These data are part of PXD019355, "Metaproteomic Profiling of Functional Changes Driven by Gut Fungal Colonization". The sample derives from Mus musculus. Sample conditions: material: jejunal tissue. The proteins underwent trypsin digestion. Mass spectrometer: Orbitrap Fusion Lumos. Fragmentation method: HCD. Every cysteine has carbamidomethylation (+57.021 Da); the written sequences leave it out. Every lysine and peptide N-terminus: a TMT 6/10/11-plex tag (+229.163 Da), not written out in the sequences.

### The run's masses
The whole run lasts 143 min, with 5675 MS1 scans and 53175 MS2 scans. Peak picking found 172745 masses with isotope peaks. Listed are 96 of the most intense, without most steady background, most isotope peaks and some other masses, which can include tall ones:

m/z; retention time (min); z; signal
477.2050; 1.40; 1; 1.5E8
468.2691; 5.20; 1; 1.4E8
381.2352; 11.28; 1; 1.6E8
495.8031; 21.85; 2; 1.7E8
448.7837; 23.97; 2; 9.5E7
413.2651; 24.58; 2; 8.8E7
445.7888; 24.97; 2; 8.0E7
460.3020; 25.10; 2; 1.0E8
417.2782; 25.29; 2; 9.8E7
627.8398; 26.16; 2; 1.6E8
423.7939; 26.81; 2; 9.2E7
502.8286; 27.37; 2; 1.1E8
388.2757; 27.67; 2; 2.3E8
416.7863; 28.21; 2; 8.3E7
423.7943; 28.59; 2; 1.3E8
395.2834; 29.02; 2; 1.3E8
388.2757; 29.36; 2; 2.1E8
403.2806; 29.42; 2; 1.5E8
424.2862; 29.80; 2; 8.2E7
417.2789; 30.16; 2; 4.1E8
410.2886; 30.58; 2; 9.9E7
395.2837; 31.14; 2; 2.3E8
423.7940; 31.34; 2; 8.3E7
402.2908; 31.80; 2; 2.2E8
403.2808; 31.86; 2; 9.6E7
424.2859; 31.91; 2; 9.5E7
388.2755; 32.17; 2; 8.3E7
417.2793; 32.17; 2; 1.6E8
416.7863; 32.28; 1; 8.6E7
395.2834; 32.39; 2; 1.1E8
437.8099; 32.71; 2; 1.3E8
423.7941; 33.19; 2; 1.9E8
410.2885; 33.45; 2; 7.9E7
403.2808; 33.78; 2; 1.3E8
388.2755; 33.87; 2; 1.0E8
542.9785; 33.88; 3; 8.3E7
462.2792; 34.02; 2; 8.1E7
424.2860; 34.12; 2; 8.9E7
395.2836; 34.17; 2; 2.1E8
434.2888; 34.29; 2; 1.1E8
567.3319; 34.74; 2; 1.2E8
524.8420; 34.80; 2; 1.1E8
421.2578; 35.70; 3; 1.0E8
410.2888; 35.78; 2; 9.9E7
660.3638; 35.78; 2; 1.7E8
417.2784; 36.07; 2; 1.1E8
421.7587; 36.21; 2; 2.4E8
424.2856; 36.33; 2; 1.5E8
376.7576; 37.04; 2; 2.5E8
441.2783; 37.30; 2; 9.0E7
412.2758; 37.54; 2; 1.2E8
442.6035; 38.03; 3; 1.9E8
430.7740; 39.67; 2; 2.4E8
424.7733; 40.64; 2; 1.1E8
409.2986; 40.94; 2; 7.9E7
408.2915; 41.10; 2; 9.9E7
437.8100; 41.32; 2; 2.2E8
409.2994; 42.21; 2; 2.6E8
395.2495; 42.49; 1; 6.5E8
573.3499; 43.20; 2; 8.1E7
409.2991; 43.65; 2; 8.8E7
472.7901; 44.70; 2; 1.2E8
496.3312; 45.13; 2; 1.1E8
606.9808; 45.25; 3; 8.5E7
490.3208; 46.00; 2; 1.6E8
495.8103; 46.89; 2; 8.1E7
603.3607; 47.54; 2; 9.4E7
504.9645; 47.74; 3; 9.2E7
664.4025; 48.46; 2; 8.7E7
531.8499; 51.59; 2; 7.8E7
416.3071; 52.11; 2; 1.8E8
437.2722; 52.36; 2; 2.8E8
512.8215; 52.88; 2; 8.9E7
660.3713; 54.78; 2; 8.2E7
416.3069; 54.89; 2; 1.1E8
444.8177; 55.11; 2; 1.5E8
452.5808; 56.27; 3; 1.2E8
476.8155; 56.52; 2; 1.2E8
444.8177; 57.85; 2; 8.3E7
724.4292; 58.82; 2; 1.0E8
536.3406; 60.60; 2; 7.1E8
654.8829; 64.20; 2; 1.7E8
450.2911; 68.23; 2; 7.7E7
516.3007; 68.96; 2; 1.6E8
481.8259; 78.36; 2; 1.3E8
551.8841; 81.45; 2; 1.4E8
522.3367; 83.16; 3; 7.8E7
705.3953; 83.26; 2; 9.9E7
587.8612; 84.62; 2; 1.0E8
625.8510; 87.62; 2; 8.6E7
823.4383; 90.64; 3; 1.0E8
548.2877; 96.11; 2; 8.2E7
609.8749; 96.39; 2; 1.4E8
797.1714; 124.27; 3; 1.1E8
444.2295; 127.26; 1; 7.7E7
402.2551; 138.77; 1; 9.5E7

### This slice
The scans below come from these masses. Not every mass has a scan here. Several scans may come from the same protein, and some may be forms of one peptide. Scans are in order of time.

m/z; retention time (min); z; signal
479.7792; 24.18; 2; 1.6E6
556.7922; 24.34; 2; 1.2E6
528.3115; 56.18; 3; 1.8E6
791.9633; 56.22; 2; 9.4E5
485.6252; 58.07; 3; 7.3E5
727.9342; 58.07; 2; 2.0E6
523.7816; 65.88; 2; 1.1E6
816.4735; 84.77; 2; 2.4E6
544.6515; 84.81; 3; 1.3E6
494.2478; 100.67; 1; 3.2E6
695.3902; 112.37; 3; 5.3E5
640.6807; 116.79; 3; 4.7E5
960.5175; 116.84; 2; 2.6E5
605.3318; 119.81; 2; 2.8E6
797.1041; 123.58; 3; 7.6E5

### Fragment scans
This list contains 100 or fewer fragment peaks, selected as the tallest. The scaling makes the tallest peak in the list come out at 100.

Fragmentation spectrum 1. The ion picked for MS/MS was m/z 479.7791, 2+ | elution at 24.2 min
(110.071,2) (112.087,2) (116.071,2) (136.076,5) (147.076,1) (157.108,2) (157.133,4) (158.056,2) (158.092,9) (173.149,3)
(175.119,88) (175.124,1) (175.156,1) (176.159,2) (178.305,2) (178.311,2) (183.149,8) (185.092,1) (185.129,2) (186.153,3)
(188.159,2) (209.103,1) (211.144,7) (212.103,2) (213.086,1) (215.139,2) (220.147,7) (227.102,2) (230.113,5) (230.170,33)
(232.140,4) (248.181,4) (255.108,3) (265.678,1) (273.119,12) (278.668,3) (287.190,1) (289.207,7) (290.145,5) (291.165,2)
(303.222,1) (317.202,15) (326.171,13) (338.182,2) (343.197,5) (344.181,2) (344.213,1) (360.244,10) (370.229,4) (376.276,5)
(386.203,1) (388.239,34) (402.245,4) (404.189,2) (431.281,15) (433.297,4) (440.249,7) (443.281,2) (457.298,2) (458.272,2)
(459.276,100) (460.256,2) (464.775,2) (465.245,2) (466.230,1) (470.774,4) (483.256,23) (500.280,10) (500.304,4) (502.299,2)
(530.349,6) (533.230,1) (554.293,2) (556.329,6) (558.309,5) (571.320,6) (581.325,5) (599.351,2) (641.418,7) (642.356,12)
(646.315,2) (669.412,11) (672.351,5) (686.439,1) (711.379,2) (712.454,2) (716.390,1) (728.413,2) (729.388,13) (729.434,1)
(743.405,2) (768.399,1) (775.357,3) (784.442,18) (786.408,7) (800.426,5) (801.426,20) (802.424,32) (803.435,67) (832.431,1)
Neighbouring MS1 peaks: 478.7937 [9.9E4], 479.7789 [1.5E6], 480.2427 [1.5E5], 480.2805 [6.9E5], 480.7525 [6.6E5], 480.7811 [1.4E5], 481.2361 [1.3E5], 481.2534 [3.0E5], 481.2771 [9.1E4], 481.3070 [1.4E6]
Interpretation: SAAPLDR (prob. 98%)
Source protein: Cadherin-17 (Cdh17, Q9R100)
Identified fragments:
112.09: immonium R-17
157.11: y1-18
158.09: y1-17
175.12: y1
183.15: PL-28 internal
211.14: PL internal
230.17: whole tag
273.12: y2-17
289.21: a1
290.15: y2
317.20: b1
326.17: PLD internal
360.24: a2
370.23: b2-18
386.20: y3-17
388.24: b2
431.28: a3
459.28: b3
470.77: precursor-18^2
483.26: y4-17
500.28: y4
554.29: y5-17
556.33: b4
571.32: y5
641.42: a5
642.36: y6
669.41: b5
784.44: b6

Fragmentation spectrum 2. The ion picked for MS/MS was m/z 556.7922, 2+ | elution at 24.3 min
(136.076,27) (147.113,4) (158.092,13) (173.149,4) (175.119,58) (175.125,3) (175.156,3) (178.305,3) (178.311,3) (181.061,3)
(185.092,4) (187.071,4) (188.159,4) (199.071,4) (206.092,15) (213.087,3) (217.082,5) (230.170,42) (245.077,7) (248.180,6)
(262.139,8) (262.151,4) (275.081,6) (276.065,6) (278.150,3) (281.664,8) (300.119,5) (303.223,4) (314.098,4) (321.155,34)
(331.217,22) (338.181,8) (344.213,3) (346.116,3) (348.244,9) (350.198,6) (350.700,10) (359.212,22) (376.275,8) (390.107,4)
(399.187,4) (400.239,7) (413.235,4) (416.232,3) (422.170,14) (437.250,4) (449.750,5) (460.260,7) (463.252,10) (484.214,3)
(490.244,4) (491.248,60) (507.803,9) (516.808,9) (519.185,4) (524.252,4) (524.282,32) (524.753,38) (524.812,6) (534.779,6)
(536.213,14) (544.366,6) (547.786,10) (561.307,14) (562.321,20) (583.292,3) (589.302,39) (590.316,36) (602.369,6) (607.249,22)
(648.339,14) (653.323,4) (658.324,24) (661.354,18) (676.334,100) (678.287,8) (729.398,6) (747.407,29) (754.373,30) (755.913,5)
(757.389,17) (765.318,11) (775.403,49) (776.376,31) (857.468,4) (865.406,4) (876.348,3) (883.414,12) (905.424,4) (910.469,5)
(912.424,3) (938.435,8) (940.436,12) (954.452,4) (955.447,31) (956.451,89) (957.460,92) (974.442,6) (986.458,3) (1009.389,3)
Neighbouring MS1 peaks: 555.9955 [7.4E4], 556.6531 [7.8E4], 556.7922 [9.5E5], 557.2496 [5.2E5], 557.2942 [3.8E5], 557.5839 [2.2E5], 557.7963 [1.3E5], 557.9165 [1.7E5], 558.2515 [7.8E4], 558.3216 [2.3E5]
Interpretation: ETESVYR (prob. 99%)
Source protein: Cadherin-17 (Cdh17, Q9R100)
Identified fragments:
136.08: immonium Y
158.09: y1-17
175.12: y1
230.17: whole tag
321.16: y2-17
331.22: a1
338.18: y2
359.21: b1
437.25: y3
460.26: b2
524.28: y4
547.79: precursor-18^2
561.31: a3
589.30: b3
648.34: a4
653.32: y5
658.32: b4-18
676.33: b4
747.41: a5
754.37: y6
757.39: b5-18
775.40: b5

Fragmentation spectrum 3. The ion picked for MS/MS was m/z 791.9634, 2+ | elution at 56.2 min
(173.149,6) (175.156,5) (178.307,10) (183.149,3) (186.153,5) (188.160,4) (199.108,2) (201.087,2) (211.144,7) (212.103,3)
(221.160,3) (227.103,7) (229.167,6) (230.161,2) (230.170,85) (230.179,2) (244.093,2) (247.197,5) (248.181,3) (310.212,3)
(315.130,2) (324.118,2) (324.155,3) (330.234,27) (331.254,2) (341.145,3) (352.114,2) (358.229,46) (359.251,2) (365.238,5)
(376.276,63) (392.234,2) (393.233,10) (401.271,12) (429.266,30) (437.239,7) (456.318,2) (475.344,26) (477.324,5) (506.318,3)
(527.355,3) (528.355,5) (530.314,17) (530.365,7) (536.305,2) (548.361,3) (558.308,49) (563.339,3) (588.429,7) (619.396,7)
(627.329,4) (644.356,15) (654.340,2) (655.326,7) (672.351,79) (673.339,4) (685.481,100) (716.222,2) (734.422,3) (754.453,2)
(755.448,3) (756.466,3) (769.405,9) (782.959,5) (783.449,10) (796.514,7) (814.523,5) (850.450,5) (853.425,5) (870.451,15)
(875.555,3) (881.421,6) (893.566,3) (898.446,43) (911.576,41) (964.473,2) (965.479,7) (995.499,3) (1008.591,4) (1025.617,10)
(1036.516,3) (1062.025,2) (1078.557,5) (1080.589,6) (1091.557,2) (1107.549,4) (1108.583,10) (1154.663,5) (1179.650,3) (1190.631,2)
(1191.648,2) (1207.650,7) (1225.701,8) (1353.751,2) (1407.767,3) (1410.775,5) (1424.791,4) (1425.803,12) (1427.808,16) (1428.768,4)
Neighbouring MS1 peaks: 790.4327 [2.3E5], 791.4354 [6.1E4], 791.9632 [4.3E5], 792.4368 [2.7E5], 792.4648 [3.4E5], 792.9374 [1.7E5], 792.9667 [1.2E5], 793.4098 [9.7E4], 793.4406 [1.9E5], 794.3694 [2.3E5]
Interpretation: QAENPEPLVK (prob. 99%)
Source protein: Cadherin-17 (Cdh17, Q9R100)
Identified fragments:
183.15: PL-28 internal
199.11: PE-28 internal
201.09: AE internal
211.14: PL internal
212.10: NP internal
227.10: PE internal
230.17: whole tag
244.09: EN internal
310.21: PLV internal
315.13: AEN internal
324.16: PEP internal
330.23: a1
341.15: ENP internal
358.23: b1
359.25: y1-17
376.28: y1
401.27: a2
429.27: b2
437.24: PEPL internal
475.34: y2
530.31: a3
536.31: PEPLV internal
558.31: b3
588.43: y3
644.36: a4
654.34: b4-18
655.33: b4-17
672.35: b4
685.48: y4
769.41: b5
782.96: precursor-18^2
783.45: precursor-17^2
796.51: y5-18
814.52: y5
870.45: a6
881.42: b6-17
893.57: y6-18
898.45: b6
911.58: y6
995.50: b7
1008.59: y7-17
1025.62: y7
1080.59: a8
1091.56: b8-17
1108.58: b8
1154.66: y8
1179.65: a9
1190.63: b9-17
1207.65: b9
1225.70: y9

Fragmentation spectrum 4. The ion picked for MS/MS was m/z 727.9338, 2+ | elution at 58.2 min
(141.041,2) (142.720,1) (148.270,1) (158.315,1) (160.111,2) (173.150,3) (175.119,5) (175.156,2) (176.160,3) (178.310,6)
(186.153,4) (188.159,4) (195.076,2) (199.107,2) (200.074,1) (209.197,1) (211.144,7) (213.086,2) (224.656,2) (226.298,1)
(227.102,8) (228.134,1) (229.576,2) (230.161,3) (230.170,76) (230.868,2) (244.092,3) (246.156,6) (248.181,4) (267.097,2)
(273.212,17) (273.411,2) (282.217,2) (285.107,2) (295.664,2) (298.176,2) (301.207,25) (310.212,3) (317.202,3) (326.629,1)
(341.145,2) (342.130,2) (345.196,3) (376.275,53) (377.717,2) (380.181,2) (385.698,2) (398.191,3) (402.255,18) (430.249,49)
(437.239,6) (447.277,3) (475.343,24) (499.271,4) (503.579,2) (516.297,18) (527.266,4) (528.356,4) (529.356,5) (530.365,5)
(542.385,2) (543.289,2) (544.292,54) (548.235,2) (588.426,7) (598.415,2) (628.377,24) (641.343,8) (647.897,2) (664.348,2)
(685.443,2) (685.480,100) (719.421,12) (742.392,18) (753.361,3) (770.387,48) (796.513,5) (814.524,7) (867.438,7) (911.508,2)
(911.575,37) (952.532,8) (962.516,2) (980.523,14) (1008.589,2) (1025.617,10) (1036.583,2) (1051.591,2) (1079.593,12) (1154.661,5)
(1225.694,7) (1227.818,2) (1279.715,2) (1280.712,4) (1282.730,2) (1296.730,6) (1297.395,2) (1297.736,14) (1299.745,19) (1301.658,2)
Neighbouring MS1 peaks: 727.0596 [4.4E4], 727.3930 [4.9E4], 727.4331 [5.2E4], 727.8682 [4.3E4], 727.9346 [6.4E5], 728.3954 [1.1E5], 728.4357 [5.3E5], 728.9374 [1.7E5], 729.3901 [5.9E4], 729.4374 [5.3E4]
Against scan 3, this peptide measures about 128.06 Da lighter. The peaks in common include that scan's y1, y2, y3, y4, y5, y6, y7 and y8. Moved by the same mass: scan 3's b2 to 301.21 (b1 here), b3 to 430.25 (b2 here), b4 to 544.29 (b3 here), b5 to 641.34 (b4 here), b6 to 770.39 (b5 here).
Interpretation: AENPEPLVK (prob. 99%)
Source protein: Cadherin-17 (Cdh17, Q9R100)
Identified fragments:
199.11: PE-28 internal
211.14: PL internal
227.10: PE internal
230.17: whole tag
244.09: EN internal
273.21: a1
301.21: b1
310.21: PLV internal
341.15: ENP internal
376.28: y1
402.26: a2
430.25: b2
437.24: PEPL internal
475.34: y2
516.30: a3
527.27: b3-17
544.29: b3
588.43: y3
641.34: b4
685.48: y4
719.42: precursor-17^2
742.39: a5
753.36: b5-17
770.39: b5
796.51: y5-18
814.52: y5
867.44: b6
911.58: y6
952.53: a7
962.52: b7-18
980.52: b7
1008.59: y7-17
1025.62: y7
1051.59: a8
1079.59: b8
1154.66: y8

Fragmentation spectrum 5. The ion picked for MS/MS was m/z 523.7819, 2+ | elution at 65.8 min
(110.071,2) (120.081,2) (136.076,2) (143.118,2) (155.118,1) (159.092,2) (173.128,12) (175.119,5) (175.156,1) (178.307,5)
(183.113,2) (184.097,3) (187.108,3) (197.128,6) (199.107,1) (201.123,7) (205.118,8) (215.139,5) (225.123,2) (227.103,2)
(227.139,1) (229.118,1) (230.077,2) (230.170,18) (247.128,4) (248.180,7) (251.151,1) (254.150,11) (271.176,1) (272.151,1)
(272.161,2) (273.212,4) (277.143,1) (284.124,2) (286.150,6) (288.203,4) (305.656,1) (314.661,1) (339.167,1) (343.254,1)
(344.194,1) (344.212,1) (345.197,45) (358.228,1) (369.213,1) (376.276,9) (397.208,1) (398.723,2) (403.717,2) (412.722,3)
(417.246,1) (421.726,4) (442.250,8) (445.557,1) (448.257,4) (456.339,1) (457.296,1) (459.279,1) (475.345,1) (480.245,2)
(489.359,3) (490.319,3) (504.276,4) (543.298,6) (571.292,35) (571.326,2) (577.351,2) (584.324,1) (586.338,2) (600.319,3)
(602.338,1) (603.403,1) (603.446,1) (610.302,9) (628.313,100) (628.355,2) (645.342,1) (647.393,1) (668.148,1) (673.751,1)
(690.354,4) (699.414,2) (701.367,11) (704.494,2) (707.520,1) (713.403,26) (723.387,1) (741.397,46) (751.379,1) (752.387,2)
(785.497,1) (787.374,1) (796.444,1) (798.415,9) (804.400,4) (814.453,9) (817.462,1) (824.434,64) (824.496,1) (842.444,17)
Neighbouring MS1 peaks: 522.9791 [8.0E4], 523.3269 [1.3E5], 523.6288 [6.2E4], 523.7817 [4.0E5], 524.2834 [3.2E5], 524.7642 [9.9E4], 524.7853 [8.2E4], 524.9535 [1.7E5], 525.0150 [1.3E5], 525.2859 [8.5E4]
Interpretation: DPEGLTVS (prob. 98%)
Source protein: Cadherin-17 (Cdh17, Q9R100)
Identified fragments:
173.13: TV-28 internal
183.11: TV-18 internal
187.11: y2-18
197.13: LT-18 internal
199.11: PE-28 internal
201.12: TV internal
205.12: y2
215.14: LT internal
227.10: PE internal
230.17: whole tag
254.15: GLT-18 internal
272.16: GLT internal
284.12: PEG internal
345.20: b1
397.21: PEGL internal
442.25: b2
543.30: a3
571.29: b3
600.32: a4
610.30: b4-18
628.31: b4
713.40: a5
723.39: b5-18
741.40: b5
814.45: a6
824.43: b6-18
842.44: b6

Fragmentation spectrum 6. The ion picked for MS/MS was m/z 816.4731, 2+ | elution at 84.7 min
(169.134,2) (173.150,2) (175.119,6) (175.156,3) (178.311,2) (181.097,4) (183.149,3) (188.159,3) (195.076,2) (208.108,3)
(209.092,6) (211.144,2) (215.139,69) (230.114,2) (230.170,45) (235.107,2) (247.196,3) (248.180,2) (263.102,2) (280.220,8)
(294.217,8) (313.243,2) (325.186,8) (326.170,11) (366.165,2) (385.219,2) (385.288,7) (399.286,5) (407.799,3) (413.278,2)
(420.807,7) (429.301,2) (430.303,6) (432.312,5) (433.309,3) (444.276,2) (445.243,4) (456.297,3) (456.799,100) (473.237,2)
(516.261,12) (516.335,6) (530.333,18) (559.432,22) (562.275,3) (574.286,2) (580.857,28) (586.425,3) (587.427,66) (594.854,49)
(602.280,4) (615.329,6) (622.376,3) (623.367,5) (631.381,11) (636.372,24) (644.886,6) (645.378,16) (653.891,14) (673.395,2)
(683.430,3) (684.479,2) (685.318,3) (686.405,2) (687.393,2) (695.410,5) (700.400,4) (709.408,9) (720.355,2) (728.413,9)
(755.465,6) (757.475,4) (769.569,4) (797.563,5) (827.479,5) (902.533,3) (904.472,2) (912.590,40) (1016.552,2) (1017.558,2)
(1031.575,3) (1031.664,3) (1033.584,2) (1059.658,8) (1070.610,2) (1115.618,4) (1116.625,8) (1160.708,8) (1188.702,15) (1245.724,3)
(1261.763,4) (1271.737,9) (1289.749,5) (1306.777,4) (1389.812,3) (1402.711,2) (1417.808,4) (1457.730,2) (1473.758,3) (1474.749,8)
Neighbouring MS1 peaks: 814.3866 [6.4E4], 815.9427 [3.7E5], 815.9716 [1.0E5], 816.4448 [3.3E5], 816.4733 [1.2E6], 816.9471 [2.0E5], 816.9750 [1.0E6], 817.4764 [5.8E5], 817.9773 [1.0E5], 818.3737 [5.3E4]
Interpretation: KPLDFETQPV (prob. 99%)
Source protein: Cadherin-17 (Cdh17, Q9R100)
Identified fragments:
183.15: PL-28 internal
211.14: PL internal
215.14: y2
230.11: TQ internal
230.17: whole tag
235.11: DF-28 internal
263.10: DF internal
325.19: y3-18
326.17: y3-17
473.24: PLDF internal
530.33: b5^2
559.43: a1
587.43: b1
594.85: b6^2
602.28: PLDFE internal
636.37: b7-18^2
645.38: b7^2
684.48: b2
700.40: b8-18^2
709.41: b8^2
720.36: y6
769.57: a3
797.56: b3
912.59: b4
1031.66: a5
1059.66: b5
1160.71: a6
1188.70: b6
1271.74: b7-18
1289.75: b7
1389.81: a8
1417.81: b8

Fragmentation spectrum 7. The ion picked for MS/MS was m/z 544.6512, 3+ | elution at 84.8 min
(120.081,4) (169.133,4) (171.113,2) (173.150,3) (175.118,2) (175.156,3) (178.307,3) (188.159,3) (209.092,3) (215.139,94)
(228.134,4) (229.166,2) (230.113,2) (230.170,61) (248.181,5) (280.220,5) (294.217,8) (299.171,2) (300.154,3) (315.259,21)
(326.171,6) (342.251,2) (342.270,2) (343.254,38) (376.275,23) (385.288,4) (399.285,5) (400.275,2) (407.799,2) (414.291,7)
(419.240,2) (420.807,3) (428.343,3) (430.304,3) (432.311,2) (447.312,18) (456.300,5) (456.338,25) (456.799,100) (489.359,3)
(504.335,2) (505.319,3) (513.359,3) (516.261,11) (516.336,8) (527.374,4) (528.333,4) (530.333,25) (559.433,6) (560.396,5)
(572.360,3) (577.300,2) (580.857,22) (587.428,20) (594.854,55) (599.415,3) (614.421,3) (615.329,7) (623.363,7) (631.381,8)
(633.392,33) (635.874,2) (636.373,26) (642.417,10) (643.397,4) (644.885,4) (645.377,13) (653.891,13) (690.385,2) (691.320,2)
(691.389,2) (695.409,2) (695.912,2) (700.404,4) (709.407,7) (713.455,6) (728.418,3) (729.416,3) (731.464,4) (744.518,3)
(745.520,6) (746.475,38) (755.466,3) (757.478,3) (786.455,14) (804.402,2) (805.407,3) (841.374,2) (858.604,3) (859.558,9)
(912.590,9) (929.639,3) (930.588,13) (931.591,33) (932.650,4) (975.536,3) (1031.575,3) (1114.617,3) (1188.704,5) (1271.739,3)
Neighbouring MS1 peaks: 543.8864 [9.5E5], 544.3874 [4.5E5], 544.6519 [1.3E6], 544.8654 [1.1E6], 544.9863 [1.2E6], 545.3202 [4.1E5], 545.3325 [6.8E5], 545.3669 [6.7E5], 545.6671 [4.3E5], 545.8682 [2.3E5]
The same neutral mass as scan 6, at another charge and at about the same time. Recurring here: scan 6's b1, b4, b5^2, b6, b6^2, b7^2, b8^2 and y2.
Interpretation: KPLDFETQPV (prob. 99%)
Source protein: Cadherin-17 (Cdh17, Q9R100)
Identified fragments:
120.08: immonium F
215.14: y2
230.17: whole tag
294.22: b1^2
326.17: y3-17
399.29: b3^2
456.80: b4^2
530.33: b5^2
559.43: a1
587.43: b1
594.85: b6^2
636.37: b7-18^2
645.38: b7^2
700.40: b8-18^2
709.41: b8^2
912.59: b4
1188.70: b6
1271.74: b7-18

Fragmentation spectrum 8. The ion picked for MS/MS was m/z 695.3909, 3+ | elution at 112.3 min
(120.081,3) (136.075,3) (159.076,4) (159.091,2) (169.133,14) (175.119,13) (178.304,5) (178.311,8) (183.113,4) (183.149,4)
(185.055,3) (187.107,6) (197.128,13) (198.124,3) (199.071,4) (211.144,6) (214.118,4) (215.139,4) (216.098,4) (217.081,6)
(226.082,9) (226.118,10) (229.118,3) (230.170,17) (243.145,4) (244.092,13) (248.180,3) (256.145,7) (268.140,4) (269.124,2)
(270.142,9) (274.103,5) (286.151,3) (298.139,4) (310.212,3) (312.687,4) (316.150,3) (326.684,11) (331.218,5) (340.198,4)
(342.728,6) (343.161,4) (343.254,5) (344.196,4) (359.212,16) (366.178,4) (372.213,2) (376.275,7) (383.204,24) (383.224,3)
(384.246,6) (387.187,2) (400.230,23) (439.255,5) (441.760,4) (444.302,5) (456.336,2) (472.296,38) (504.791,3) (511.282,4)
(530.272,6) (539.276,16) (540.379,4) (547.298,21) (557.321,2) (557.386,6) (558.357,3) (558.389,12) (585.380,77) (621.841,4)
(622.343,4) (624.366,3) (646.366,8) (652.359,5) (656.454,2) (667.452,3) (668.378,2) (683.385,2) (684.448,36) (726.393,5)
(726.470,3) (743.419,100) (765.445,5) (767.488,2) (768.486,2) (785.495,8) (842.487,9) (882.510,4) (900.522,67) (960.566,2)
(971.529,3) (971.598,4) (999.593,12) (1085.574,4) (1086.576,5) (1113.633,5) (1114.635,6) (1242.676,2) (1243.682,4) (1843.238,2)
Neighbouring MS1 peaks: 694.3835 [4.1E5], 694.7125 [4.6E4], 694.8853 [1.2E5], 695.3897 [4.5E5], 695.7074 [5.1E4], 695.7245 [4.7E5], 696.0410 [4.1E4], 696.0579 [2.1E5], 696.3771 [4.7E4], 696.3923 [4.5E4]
Interpretation: ELIVTDVNEVPVFPQR (prob. 99%)
Source protein: Cadherin-17 (Cdh17, Q9R100)
Identified fragments:
120.08: immonium F
169.13: VP-28 internal
175.12: y1
197.13: VP internal
198.12: PQ-28 internal
199.07: TD-18 internal
214.12: VN internal
216.10: NE-28 internal
217.08: TD internal
226.08: NE-18 internal
226.12: PQ internal
229.12: EV internal
230.17: whole tag
244.09: NE internal
286.15: y2-17
298.14: VTD-18 internal
316.15: VTD internal
331.22: a1
343.16: VNE internal
344.20: PVF internal
359.21: b1
372.21: y6^2
383.20: y3-17
400.23: y3
444.30: a2
472.30: b2
530.27: y4-17
547.30: y4
557.39: a3
585.38: b3
646.37: y5
656.45: a4
684.45: b4
726.39: y6-17
743.42: y6
767.49: b5-18
785.50: b5
842.49: y7
882.51: b6-18
900.52: b6
971.53: y8
971.60: a7
999.59: b7
1085.57: y9
1086.58: y9+i
1113.63: b8
1114.64: b8+i
1242.68: b9

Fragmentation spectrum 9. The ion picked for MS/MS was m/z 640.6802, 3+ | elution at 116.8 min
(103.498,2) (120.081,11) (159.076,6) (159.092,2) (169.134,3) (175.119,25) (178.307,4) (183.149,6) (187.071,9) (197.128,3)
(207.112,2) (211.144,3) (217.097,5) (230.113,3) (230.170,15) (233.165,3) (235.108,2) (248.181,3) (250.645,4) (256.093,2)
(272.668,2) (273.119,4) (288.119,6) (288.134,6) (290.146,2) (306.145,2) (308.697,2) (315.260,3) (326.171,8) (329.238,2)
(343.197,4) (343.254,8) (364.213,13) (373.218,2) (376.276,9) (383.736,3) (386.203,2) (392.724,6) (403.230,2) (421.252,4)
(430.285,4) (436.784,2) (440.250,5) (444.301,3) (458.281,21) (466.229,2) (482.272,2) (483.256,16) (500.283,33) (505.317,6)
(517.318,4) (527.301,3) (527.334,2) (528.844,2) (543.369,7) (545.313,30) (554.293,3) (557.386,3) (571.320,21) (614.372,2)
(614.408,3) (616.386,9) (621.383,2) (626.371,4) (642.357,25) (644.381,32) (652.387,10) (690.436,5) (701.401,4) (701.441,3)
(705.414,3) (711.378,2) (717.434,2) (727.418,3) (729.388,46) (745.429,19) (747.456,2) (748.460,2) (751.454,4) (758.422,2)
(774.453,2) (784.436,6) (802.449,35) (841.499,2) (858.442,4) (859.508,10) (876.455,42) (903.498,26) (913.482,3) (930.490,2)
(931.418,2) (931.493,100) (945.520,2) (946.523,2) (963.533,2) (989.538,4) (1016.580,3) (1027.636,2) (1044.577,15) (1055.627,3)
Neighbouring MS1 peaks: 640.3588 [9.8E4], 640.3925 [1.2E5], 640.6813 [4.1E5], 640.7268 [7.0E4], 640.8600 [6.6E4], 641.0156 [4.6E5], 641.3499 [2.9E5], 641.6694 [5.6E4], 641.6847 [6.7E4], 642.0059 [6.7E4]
Against scan 1, this peptide measures about 961.48 Da heavier. Shared peaks include scan 1's y1, y2, y4, y5 and y6.
Interpretation: IDSVTGEIFSAAPLDR (prob. 99%)
Source protein: Cadherin-17 (Cdh17, Q9R100)
Identified fragments:
120.08: immonium F
159.08: TG internal
175.12: y1
183.15: PL-28 internal
187.07: GE internal
207.11: FS-28 internal
211.14: PL internal
217.10: FS-18 internal
230.11: SAA internal
230.17: whole tag
235.11: FS internal
250.65: y4^2
273.12: y2-17
288.12: TGE internal
288.13: FSA-18 internal
290.15: y2
306.15: FSA internal
315.26: a1
326.17: PLD internal
343.25: b1
386.20: y3-17
403.23: y3
430.29: a2
458.28: b2
482.27: y4-18
483.26: y4-17
500.28: y4
517.32: a3
527.30: b3-18
545.31: b3
554.29: y5-17
571.32: y5
616.39: a4
626.37: b4-18
642.36: y6
644.38: b4
711.38: y7-18
717.43: a5
727.42: b5-18
729.39: y7
745.43: b5
774.45: a6
784.44: b6-18
802.45: b6
858.44: y8-18
876.46: y8
903.50: a7
913.48: b7-18
931.49: b7
989.54: y9
1016.58: a8
1044.58: b8

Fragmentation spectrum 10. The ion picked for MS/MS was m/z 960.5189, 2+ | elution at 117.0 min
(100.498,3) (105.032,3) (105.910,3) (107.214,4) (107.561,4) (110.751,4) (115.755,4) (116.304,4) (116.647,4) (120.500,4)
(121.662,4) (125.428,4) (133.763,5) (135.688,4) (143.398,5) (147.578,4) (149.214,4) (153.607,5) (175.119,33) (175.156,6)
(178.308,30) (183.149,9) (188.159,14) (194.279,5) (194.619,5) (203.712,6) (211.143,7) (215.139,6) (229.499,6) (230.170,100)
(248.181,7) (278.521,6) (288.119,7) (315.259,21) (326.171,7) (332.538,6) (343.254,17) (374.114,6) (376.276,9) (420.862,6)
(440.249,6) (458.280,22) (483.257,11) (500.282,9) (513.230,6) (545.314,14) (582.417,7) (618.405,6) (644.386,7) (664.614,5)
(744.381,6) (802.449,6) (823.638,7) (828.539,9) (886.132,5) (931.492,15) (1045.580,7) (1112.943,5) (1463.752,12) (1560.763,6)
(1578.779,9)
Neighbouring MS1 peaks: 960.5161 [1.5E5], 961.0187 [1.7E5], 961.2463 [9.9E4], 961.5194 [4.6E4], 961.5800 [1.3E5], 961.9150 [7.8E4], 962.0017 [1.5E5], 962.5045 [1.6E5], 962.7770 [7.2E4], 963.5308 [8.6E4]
Same neutral mass as scan 9, in a different charge state and at about the same time. Shared peaks include scan 9's b1, b2, b3, b4, b6, b7, y1 and y4.
Interpretation: IDSVTGEIFSAAPLDR (prob. 99%)
Source protein: Cadherin-17 (Cdh17, Q9R100)
Identified fragments:
175.12: y1
230.17: whole tag
288.12: TGE internal
315.26: a1
326.17: PLD internal
343.25: b1
458.28: b2
483.26: y4-17
500.28: y4
545.31: b3
644.39: b4
802.45: b6
931.49: b7
1560.76: y15-17

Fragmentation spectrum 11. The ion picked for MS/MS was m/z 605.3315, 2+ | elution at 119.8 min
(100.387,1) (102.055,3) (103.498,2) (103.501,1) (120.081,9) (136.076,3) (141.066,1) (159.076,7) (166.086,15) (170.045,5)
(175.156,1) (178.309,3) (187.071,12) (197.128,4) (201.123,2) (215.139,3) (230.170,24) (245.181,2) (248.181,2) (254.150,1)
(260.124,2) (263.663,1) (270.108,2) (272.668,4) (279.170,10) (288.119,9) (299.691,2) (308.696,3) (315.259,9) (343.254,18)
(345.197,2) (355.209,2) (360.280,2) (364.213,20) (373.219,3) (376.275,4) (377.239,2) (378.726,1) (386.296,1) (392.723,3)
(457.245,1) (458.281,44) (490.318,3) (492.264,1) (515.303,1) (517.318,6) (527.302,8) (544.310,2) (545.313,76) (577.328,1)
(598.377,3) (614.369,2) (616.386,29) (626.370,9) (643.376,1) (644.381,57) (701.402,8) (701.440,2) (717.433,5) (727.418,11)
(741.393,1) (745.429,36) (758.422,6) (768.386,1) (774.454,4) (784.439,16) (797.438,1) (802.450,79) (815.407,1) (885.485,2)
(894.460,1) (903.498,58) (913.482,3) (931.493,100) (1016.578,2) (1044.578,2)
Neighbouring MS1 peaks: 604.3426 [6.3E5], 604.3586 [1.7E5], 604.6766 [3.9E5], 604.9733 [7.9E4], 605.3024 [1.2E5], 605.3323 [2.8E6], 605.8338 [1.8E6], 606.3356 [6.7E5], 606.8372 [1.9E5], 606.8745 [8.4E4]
Against scan 9, this peptide measures about 710.37 Da lighter. Shared peaks include that scan's b1, b2, b3, b4, b5, b6, b7 and b8. Shifted by that mass: scan 9's y8 to 166.09 (y1 here), y9 to 279.17 (y2 here).
Interpretation: IDSVTGEIF (prob. 99%)
Source protein: Cadherin-17 (Cdh17, Q9R100)
Identified fragments:
102.06: immonium E
120.08: immonium F
141.07: TG-18 internal
159.08: TG internal
166.09: y1
187.07: GE internal
201.12: VT internal
230.17: whole tag
270.11: TGE-18 internal
279.17: y2
288.12: TGE internal
315.26: a1
343.25: b1
458.28: b2
517.32: a3
527.30: b3-18
545.31: b3
616.39: a4
626.37: b4-18
644.38: b4
717.43: a5
727.42: b5-18
745.43: b5
774.45: a6
784.44: b6-18
802.45: b6
903.50: a7
913.48: b7-18
931.49: b7
1016.58: a8
1044.58: b8

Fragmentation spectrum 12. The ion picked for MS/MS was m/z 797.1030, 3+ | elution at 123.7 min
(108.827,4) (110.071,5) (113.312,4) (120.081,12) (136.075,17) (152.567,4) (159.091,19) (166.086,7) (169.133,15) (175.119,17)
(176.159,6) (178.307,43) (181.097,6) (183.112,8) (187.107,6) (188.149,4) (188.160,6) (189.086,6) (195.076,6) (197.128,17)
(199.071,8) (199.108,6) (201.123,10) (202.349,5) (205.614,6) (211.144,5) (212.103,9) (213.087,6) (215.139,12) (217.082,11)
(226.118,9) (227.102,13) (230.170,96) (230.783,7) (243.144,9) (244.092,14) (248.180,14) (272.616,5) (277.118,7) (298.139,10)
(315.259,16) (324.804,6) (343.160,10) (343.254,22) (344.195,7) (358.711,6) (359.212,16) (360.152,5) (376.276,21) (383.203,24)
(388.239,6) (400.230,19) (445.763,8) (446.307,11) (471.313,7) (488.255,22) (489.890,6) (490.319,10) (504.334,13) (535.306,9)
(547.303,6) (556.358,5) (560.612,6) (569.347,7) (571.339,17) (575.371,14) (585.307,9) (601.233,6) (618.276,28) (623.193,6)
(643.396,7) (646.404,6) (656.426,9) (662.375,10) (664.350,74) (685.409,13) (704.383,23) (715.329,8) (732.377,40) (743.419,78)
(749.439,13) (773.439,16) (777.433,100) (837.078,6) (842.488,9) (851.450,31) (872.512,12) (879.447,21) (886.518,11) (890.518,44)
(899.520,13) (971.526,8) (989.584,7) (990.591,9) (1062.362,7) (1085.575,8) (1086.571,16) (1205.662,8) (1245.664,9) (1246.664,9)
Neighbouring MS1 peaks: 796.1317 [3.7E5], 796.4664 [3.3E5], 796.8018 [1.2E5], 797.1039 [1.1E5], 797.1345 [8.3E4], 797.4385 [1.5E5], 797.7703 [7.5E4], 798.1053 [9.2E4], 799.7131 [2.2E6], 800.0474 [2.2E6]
Relative to scan 8, the neutral mass is about 305.14 Da heavier. Shared peaks include scan 8's y1, y3, y4, y6, y7, y8 and y9. Shifted by that mass: that scan's b1 to 664.35 (b4 here), b2 to 777.43 (b5 here), b3 to 890.52 (b6 here), b4 to 989.58 (b7 here), b6 to 1205.66 (b9 here).
Interpretation: ASFELIVTDVNEVPVFPQR (prob. 99%)
Source protein: Cadherin-17 (Cdh17, Q9R100)
Identified fragments:
120.08: immonium F
175.12: y1
230.17: whole tag
343.16: VNE internal
344.20: PVF internal
383.20: y3-17
388.24: b2
400.23: y3
535.31: b3
547.30: y4
664.35: b4
743.42: y6
749.44: a5
777.43: b5
842.49: y7
872.51: b6-18
890.52: b6
971.53: y8
989.58: b7
990.59: b7+i
1085.58: y9
1205.66: b9

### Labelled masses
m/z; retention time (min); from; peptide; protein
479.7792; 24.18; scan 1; SAAPLDR; Cdh17
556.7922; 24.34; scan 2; ETESVYR; Cdh17
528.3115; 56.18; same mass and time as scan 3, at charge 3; QAENPEPLVK; Cdh17
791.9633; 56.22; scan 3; QAENPEPLVK; Cdh17
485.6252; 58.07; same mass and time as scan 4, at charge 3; AENPEPLVK; Cdh17
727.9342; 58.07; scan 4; AENPEPLVK; Cdh17
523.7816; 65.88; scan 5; DPEGLTVS; Cdh17
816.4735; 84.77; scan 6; KPLDFETQPV; Cdh17
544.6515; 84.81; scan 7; KPLDFETQPV; Cdh17
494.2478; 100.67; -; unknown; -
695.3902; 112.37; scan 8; ELIVTDVNEVPVFPQR; Cdh17
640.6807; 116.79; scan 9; IDSVTGEIFSAAPLDR; Cdh17
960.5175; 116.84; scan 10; IDSVTGEIFSAAPLDR; Cdh17
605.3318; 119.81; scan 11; IDSVTGEIF; Cdh17
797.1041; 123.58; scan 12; ASFELIVTDVNEVPVFPQR; Cdh17

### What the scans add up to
- Scans 1, 2, 3, 4, 5, 6, 7, 8, 9, 10, 11 and 12: 10 peptides of Cadherin-17 (Cdh17, Q9R100). These scans cover residues 516-525, 531-540, 550-568, 591-598 and 611-633 of its 827 residues.